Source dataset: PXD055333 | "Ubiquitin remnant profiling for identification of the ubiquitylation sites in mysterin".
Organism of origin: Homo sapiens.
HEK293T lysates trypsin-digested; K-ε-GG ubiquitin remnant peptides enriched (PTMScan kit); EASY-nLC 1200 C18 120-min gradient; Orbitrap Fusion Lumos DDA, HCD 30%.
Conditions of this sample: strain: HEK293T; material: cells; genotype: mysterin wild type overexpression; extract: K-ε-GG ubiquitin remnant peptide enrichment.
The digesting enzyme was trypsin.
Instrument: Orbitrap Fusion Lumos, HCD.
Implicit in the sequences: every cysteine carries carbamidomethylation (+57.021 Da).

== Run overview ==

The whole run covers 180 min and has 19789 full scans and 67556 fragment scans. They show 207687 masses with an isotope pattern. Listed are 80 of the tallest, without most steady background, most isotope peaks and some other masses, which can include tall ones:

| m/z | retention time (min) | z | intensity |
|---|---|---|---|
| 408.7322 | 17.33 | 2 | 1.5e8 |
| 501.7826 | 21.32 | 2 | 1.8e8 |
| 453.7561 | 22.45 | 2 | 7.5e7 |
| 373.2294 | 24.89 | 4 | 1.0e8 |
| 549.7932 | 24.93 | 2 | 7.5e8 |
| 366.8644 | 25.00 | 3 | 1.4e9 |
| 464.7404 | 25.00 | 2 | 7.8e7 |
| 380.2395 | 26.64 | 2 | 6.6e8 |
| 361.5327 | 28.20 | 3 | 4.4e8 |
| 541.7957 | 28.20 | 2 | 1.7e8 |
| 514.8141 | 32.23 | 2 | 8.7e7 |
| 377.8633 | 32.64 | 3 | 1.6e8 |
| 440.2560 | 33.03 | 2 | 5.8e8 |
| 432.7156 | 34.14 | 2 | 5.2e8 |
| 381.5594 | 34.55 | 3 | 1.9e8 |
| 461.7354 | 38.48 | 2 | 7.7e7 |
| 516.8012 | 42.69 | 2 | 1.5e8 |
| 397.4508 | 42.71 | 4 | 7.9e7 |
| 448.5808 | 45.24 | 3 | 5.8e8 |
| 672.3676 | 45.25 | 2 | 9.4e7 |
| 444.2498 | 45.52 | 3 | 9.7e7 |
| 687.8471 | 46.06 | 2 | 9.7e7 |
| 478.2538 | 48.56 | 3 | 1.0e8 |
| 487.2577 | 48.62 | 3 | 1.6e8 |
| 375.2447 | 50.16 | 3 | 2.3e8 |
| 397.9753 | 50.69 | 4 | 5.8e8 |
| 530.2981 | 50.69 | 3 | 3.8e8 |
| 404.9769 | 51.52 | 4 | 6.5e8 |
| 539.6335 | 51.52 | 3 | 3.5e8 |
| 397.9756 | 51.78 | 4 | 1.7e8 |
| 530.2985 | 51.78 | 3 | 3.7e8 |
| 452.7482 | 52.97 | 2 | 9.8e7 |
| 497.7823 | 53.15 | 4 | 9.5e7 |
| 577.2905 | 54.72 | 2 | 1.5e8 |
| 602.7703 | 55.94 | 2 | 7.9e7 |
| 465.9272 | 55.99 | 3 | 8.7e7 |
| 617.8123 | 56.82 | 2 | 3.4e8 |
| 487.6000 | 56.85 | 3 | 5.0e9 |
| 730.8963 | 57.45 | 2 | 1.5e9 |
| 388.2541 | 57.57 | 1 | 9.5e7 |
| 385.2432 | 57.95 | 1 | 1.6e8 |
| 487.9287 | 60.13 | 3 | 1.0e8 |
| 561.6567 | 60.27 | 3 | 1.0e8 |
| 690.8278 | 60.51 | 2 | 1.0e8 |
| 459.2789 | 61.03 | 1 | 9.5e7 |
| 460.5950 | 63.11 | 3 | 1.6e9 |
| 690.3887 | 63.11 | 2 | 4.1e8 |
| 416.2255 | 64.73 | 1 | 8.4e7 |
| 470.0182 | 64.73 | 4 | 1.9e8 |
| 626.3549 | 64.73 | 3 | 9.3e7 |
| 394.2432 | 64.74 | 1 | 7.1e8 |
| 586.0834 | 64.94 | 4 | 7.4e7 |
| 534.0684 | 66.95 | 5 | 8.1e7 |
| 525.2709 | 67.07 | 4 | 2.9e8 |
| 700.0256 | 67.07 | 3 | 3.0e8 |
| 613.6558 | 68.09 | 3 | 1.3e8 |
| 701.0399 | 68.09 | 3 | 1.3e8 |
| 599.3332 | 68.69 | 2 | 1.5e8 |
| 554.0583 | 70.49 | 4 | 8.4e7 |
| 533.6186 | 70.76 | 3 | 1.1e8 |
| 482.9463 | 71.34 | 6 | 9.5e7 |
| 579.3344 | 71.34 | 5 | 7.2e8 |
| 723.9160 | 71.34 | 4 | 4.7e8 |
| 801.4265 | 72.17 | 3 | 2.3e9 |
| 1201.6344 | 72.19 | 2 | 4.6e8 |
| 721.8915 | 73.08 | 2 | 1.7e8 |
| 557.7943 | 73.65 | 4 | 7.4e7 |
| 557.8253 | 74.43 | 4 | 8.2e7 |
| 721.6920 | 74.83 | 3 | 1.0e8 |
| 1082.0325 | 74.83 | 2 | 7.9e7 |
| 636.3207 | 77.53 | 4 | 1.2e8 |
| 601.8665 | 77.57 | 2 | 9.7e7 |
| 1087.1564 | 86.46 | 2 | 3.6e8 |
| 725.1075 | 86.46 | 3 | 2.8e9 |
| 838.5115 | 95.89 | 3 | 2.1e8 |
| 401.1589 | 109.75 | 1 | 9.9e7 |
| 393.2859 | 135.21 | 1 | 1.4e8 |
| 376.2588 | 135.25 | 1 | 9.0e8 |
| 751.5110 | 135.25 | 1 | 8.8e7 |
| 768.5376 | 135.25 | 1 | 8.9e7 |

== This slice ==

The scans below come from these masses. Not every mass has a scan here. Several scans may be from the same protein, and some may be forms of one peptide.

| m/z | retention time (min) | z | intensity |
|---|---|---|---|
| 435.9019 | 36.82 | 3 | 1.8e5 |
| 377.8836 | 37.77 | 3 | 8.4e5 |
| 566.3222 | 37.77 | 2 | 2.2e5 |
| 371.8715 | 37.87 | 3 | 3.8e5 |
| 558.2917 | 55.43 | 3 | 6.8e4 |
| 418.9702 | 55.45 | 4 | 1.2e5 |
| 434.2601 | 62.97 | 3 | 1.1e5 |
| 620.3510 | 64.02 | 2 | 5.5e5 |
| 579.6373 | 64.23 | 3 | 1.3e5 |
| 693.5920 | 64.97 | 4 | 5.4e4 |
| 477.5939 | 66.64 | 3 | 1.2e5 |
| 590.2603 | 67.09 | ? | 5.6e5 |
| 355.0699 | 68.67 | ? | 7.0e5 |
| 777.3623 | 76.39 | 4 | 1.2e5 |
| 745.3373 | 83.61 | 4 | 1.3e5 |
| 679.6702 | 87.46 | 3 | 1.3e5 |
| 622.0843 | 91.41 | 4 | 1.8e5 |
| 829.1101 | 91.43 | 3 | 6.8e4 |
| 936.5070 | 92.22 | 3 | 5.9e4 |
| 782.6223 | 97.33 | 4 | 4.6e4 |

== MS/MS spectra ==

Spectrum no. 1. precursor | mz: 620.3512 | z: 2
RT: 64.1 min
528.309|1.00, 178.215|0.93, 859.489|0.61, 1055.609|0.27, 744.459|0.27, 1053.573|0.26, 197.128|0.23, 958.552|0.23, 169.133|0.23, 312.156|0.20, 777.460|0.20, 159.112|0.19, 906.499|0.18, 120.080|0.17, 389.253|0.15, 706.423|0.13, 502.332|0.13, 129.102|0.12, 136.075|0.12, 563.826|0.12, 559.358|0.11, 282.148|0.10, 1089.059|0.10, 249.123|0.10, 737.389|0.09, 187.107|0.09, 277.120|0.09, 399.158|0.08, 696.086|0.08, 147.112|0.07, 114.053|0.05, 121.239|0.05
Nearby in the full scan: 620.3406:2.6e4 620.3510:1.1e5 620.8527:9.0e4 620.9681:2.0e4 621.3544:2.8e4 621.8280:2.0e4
Assigned peaks: 147.11 y1; 389.25 y2; 502.33 y3; 744.46 y5; 859.49 y6; 958.55 y7; 1055.61 y8; 528.31 y8++; 563.83 y9++; 282.15 b3; 129.10 y1-H2O; 169.13 internal PV-CO; 197.13 internal PV; 312.16 internal PVD
Peptide call: [+42.0106]-AAPVDLELK[+114.0429]K (confidence 98%)
From: Prefoldin subunit 1 (PFDN1, O60925)

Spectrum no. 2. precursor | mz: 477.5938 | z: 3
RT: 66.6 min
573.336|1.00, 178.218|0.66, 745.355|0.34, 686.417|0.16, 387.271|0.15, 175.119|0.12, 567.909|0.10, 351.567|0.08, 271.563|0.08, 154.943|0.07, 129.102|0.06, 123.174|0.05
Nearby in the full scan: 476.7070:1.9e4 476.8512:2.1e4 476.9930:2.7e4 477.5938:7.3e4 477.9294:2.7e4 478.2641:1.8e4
Assigned peaks: 175.12 y1; 387.27 y3; 573.34 y5; 686.42 y6; 745.36 b5
Peptide call: MK[+114.0429]EELIGELVR (confidence 90%)
From: Kinesin-like protein KIF7 (KIF7, Q2M1P5)

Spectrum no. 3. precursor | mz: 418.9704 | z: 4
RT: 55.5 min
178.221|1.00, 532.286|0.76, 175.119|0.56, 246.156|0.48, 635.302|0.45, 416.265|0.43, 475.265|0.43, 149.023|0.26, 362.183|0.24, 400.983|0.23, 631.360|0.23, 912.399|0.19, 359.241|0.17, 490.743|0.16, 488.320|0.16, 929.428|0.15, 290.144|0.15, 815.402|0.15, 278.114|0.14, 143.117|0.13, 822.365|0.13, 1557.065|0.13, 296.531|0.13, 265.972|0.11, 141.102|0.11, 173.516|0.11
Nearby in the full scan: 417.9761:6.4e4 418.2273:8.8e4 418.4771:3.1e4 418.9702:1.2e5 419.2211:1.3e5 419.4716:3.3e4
Assigned peaks: 175.12 y1; 290.14 y2; 532.29 y3; 631.36 y4; 815.40 b6; 929.43 b7; 362.18 b3-NH3; 475.27 b4-NH3; 635.30 b5-NH3; 912.40 b7-NH3; 278.11 internal YN
Peptide call: QLHLCYNIVK[+114.0429]DR (confidence 99%)
From: Peptide-N(4)-(N-acetyl-beta-glucosaminyl)asparagine amidase (NGLY1, Q96IV0)

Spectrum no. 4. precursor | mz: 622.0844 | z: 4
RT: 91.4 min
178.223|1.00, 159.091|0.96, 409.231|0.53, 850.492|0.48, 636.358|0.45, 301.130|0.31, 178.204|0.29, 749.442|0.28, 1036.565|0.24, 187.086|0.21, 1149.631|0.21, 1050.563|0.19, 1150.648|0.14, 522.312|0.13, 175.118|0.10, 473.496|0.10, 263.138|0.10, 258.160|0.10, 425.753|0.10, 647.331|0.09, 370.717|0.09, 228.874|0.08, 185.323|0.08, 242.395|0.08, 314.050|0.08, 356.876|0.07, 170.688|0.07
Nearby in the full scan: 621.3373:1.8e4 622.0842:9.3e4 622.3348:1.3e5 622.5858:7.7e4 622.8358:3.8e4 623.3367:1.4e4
Assigned peaks: 175.12 y1; 409.23 y3; 522.31 y4; 636.36 y5; 749.44 y6; 850.49 y7; 425.75 y7++; 1036.57 y8; 1149.63 y9; 301.13 b3; 263.14 internal VY; 159.09 imm W
Peptide call: GGWVYVLHPTPELWTLNLPHR (confidence 90%)
From: tRNA (adenine(58)-N(1))-methyltransferase catalytic subunit TRMT61A (TRMT61A, Q96FX7)

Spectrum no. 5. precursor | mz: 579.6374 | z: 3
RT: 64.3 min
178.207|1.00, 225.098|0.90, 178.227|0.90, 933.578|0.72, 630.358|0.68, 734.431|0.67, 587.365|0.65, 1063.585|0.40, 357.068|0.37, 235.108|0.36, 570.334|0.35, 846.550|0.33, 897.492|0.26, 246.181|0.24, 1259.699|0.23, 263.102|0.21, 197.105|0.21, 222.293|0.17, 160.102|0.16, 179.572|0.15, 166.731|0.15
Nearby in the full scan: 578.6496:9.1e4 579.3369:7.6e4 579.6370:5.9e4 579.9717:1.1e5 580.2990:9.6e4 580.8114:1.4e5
Assigned peaks: 1063.59 y7; 1259.70 y9; 630.36 y9++
Peptide call: ASDGFPVYQEK[+114.0429]IIR (confidence 60%)
From: Ankyrin repeat and MYND domain-containing protein 2 (ANKMY2, Q8IV38), if the peptide is right

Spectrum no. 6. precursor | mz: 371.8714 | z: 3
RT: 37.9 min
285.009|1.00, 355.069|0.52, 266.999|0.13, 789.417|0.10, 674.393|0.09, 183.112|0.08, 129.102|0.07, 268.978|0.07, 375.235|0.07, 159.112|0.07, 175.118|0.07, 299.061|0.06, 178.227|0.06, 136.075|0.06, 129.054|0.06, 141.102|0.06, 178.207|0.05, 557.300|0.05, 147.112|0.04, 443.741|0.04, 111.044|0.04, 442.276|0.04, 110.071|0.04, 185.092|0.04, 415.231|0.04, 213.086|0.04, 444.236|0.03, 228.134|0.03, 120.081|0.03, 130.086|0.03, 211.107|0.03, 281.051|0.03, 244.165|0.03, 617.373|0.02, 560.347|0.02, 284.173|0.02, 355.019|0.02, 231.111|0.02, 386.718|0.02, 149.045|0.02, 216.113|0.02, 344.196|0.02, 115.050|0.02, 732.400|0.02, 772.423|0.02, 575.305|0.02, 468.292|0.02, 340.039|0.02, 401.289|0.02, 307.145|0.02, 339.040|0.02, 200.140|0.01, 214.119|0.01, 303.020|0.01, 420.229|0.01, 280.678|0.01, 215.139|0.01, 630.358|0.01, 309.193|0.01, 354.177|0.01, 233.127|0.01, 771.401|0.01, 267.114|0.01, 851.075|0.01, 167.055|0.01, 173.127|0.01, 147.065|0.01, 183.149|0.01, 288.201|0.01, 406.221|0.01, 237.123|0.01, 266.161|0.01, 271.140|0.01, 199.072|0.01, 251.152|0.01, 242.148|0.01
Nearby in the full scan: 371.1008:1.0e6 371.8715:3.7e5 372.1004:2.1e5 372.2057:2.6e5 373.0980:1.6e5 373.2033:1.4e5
Assigned peaks: 175.12 y1; 288.20 y2; 375.24 y3; 617.37 y4; 309.19 y4++; 674.39 y5; 789.42 y6; 443.74 y7++; 228.13 b2; 771.40 y6-H2O; 211.11 b2-NH3; 200.14 a2; 557.30 precursor++
Peptide call: LNPDGK[+114.0429]SIR (confidence 90%)
From: DnaJ homolog subfamily B member 1 (DNAJB1, P25685)

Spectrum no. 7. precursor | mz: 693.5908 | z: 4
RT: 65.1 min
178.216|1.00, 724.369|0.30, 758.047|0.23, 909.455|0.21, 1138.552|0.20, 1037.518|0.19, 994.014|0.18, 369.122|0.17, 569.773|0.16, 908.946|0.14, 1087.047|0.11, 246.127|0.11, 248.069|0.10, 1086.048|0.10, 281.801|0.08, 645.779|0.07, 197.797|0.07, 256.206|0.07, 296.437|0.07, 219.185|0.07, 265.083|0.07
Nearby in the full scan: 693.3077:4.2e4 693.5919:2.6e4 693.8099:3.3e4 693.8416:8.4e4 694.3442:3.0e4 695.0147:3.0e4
Assigned peaks: 908.95 y13++; 994.01 y15++; 1037.52 y16++; 1086.05 y17++; 724.37 y17+++; 758.05 y18+++; 369.12 b3-H2O; 909.46 y13++ iso1
Peptide call: EPCITPSGITYDRK[+114.0429]DIEEHLQR (confidence 60%)
From: E3 ubiquitin-protein ligase CHIP (STUB1, Q9UNE7), if the peptide is right

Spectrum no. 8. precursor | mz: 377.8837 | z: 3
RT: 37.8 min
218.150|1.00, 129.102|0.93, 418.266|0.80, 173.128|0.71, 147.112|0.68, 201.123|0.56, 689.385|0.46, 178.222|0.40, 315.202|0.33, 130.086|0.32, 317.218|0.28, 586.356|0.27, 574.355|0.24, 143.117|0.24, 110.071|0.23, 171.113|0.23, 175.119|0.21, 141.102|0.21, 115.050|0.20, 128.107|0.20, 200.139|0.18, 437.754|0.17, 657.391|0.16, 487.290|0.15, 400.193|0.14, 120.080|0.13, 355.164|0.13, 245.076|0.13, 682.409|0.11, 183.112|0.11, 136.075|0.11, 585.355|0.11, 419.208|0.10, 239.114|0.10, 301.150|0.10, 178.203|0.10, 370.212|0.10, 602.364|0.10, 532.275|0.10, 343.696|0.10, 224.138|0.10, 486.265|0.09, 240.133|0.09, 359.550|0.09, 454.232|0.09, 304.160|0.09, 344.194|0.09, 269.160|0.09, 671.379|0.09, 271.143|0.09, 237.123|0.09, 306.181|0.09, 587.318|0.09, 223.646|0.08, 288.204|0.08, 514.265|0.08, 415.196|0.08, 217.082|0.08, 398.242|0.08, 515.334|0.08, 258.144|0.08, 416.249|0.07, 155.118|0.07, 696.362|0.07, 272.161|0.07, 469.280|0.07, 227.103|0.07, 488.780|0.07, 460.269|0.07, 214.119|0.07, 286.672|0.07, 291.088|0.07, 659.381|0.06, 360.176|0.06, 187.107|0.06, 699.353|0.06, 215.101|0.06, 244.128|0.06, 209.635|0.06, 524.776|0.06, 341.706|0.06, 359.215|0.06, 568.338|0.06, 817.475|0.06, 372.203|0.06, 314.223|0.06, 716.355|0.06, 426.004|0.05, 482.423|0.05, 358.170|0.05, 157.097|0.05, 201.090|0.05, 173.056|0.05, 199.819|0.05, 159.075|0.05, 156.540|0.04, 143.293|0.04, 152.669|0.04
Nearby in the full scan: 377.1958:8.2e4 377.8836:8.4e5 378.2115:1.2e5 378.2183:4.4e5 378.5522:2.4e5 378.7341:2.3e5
Assigned peaks: 147.11 y1; 218.15 y2; 317.22 y3; 418.27 y4; 209.64 y4++; 574.36 y6; 689.39 y7; 201.12 b2; 129.10 y1-H2O; 130.09 y1-NH3; 200.14 y2-H2O; 183.11 b2-H2O; 696.36 b6-H2O; 173.13 a2; 240.13 internal GVT-H2O; 258.14 internal GVT; 272.16 internal TVA; 415.20 internal K[+114.0429]DG; 514.27 internal K[+114.0429]DGV
Peptide call: VTK[+114.0429]DGVTVAK (confidence 99%)
From: 60 kDa heat shock protein, mitochondrial (HSPD1, P10809)

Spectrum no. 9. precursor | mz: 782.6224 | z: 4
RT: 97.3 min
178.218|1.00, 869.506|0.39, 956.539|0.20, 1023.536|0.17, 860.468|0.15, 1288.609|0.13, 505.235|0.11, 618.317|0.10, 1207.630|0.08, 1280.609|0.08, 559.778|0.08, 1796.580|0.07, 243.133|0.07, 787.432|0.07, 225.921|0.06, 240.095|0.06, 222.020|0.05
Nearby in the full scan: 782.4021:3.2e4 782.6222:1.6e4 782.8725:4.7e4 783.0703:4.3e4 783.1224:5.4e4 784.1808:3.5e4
Assigned peaks: 505.24 y4; 618.32 y5; 1280.61 y9; 243.13 b2; 1288.61 b11
Peptide call: LEEENRDFLAALEDAMEQYK[+114.0429]LQSDR (confidence 90%)
From: Kinesin-like protein KIF7 (KIF7, Q2M1P5)

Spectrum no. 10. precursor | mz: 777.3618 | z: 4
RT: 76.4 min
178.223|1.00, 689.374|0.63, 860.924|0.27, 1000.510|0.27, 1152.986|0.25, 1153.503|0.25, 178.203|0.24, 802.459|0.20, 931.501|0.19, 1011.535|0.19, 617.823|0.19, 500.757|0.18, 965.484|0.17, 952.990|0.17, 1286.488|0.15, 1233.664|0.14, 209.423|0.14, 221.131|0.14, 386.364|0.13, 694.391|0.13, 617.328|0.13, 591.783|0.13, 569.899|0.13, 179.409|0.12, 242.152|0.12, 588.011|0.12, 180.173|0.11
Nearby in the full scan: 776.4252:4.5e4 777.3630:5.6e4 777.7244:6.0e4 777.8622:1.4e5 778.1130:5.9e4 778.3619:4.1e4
Assigned peaks: 689.37 y5; 802.46 y6; 931.50 y7; 1286.49 b10; 1152.99 b18++
Peptide call: WLHCDACEDVCDKPLLYEIGWGK[+114.0429]K (confidence 50%); alternatively WLHCDACEDVCDKPLLYEIGWGKK[+114.0429] (confidence 5%)
Localization is not certain.
From: Peptide-N(4)-(N-acetyl-beta-glucosaminyl)asparagine amidase (NGLY1, Q96IV0), if the peptide is right

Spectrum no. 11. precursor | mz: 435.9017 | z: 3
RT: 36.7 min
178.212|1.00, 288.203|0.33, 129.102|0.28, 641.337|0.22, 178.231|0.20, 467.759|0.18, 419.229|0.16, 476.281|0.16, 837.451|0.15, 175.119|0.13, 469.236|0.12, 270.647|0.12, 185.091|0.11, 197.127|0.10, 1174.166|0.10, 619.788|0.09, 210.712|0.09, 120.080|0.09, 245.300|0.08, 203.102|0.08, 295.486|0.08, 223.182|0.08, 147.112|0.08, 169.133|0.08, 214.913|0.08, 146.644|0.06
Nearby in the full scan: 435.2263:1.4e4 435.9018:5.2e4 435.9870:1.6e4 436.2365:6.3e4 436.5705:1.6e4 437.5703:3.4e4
Assigned peaks: 175.12 y1; 288.20 y2; 270.65 y4++; 641.34 y5; 837.45 y7; 419.23 y7++; 467.76 y8++; 469.24 b4; 120.08 b2-H2O++
Peptide call: KQDPPVTHDLR (confidence 99%)
From: DnaJ homolog subfamily B member 1 (DNAJB1, P25685)

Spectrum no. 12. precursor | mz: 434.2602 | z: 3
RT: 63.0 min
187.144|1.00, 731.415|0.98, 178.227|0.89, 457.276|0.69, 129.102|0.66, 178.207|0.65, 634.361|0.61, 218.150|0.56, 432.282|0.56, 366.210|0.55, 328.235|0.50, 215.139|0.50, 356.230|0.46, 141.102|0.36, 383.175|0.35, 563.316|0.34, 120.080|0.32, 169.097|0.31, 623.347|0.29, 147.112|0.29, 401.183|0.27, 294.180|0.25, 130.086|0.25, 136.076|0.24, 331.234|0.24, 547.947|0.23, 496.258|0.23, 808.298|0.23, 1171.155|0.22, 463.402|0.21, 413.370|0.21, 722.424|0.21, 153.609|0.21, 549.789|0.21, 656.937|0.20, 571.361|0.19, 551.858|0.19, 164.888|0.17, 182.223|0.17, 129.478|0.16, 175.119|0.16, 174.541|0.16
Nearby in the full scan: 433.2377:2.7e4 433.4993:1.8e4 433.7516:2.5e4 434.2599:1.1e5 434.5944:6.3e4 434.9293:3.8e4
Assigned peaks: 147.11 y1; 218.15 y2; 331.23 y3; 432.28 y4; 563.32 y5; 634.36 y6; 731.42 y7; 366.21 y7++; 215.14 b2; 457.28 b3; 129.10 y1-H2O; 130.09 y1-NH3; 187.14 a2; 141.10 internal PA-CO; 169.10 internal PA; 328.24 internal LK[+114.0429]-CO; 356.23 internal LK[+114.0429]; 401.18 internal PAMT
Peptide call: TLK[+114.0429]IPAMTIAK (confidence 99%)
From: 60 kDa heat shock protein, mitochondrial (HSPD1, P10809)

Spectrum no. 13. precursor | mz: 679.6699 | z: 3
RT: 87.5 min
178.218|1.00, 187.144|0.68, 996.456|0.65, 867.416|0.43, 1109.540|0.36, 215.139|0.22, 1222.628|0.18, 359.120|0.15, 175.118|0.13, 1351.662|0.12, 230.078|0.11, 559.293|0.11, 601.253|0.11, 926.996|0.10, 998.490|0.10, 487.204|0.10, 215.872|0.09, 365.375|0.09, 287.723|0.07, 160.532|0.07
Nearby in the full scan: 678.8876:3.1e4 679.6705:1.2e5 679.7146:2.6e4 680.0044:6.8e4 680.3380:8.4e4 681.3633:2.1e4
Assigned peaks: 175.12 y1; 867.42 y6; 996.46 y7; 1109.54 y8; 1222.63 y9; 1351.66 y10; 215.14 b2; 187.14 a2; 230.08 internal ND; 359.12 internal NDE; 487.20 internal DELE
Peptide call: TLNDELEIIEGMK[+114.0429]FDR (confidence 90%)
From: 60 kDa heat shock protein, mitochondrial (HSPD1, P10809)

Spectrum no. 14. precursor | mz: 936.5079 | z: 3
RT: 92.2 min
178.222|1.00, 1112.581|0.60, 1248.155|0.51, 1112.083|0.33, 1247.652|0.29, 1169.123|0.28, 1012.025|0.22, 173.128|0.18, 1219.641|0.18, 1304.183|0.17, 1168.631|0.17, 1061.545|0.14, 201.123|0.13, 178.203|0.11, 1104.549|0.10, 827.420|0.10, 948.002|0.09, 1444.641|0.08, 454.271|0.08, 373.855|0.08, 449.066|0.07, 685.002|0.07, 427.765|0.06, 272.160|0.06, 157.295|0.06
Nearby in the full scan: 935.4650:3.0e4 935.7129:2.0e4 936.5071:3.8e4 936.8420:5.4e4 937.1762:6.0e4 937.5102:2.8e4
Assigned peaks: 1012.03 y15++; 1061.55 y16++; 1112.08 y17++; 1168.63 y18++; 1247.65 y20++; 1304.18 y21++; 201.12 b2; 454.27 b5-H2O; 173.13 a2; 272.16 internal LGT; 1112.58 y17++ iso1; 1169.12 y18++ iso1; 1248.16 y20++ iso1
Peptide call: SILGTLTVEQIYQDRDQFAK[+114.0429]LVR (confidence 90%)
From: Flotillin-2 (FLOT2, Q14254)

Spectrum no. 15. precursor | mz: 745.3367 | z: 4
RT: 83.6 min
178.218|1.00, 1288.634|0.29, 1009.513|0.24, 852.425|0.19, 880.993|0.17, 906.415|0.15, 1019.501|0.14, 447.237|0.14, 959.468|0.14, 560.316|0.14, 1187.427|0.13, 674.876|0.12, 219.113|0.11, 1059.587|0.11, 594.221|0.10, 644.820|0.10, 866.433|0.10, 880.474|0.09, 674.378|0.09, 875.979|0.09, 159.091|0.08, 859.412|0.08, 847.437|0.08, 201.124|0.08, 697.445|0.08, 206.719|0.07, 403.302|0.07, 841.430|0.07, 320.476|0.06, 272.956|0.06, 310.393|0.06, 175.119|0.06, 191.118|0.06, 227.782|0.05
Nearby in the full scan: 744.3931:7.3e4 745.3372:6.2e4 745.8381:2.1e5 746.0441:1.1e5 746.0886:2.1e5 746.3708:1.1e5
Assigned peaks: 447.24 y4; 560.32 y5; 852.43 y7; 1187.43 b9; 594.22 b9++; 159.09 imm W
Peptide call: WLHCDACEDVCDK[+114.0429]PLLYEIGWGK (confidence 60%)
From: Peptide-N(4)-(N-acetyl-beta-glucosaminyl)asparagine amidase (NGLY1, Q96IV0), if the peptide is right

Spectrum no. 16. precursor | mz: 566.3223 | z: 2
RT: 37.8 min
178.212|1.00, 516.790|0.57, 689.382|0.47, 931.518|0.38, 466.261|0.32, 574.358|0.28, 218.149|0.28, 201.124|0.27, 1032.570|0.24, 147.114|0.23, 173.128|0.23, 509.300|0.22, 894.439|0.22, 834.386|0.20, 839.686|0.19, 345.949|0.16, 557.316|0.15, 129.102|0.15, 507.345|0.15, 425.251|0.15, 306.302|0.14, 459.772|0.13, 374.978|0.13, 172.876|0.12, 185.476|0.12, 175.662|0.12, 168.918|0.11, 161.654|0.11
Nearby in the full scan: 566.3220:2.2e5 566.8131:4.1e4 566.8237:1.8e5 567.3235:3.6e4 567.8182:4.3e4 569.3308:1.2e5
The same neutral mass as scan 8, at another charge and at about the same time. The peaks in common include that scan's b2, y1, y2, y6 and y7.
Assigned peaks: 147.11 y1; 218.15 y2; 574.36 y6; 689.38 y7; 931.52 y8; 466.26 y8++; 1032.57 y9; 516.79 y9++; 201.12 b2; 129.10 y1-H2O; 425.25 b3-H2O; 173.13 a2; 557.32 precursor-H2O++
Peptide call: VTK[+114.0429]DGVTVAK (confidence 99%)
From: 60 kDa heat shock protein, mitochondrial (HSPD1, P10809)

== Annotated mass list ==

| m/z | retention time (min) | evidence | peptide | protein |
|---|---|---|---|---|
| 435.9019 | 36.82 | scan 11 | KQDPPVTHDLR | DNAJB1 |
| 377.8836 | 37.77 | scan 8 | VTK[+114.0429]DGVTVAK | HSPD1 |
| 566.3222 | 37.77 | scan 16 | VTK[+114.0429]DGVTVAK | HSPD1 |
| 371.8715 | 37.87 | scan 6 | LNPDGK[+114.0429]SIR | DNAJB1 |
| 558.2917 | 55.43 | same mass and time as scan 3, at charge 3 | QLHLCYNIVK[+114.0429]DR | NGLY1 |
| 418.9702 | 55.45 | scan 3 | QLHLCYNIVK[+114.0429]DR | NGLY1 |
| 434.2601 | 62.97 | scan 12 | TLK[+114.0429]IPAMTIAK | HSPD1 |
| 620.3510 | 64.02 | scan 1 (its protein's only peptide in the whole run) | [+42.0106]-AAPVDLELK[+114.0429]K | PFDN1 (rests on one peptide) |
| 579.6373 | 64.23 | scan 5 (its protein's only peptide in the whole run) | ASDGFPVYQEK[+114.0429]IIR (uncertain) | ANKMY2, if the peptide is right (rests on one peptide) |
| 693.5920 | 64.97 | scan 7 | EPCITPSGITYDRK[+114.0429]DIEEHLQR (uncertain) | STUB1, if the peptide is right |
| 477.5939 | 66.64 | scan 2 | MK[+114.0429]EELIGELVR | KIF7 |
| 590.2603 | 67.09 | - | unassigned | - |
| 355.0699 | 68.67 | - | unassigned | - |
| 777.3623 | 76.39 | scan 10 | WLHCDACEDVCDKPLLYEIGWGK[+114.0429]K (uncertain) | NGLY1, if the peptide is right |
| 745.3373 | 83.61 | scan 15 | WLHCDACEDVCDK[+114.0429]PLLYEIGWGK (uncertain) | NGLY1, if the peptide is right |
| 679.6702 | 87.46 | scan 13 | TLNDELEIIEGMK[+114.0429]FDR | HSPD1 |
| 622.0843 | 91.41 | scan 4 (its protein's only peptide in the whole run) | GGWVYVLHPTPELWTLNLPHR | TRMT61A (rests on one peptide) |
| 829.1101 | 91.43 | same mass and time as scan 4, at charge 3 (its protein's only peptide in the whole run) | GGWVYVLHPTPELWTLNLPHR | TRMT61A (rests on one peptide) |
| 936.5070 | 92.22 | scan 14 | SILGTLTVEQIYQDRDQFAK[+114.0429]LVR | FLOT2 |
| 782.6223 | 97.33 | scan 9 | LEEENRDFLAALEDAMEQYK[+114.0429]LQSDR | KIF7 |

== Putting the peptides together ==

- Scans 2 and 9: 2 peptides of Kinesin-like protein KIF7 (KIF7, Q2M1P5). These scans cover residues 499-523 and 719-729 of its 1343 residues.
- Scans 6 and 11: 2 peptides of DnaJ homolog subfamily B member 1 (DNAJB1, P25685). These scans cover residues 159-169 and 190-198 of its 340 residues.
- Scans 8, 12, 13 and 16: 3 peptides of 60 kDa heat shock protein, mitochondrial (HSPD1, P10809). These scans cover residues 73-82, 206-221 and 471-481 of its 573 residues.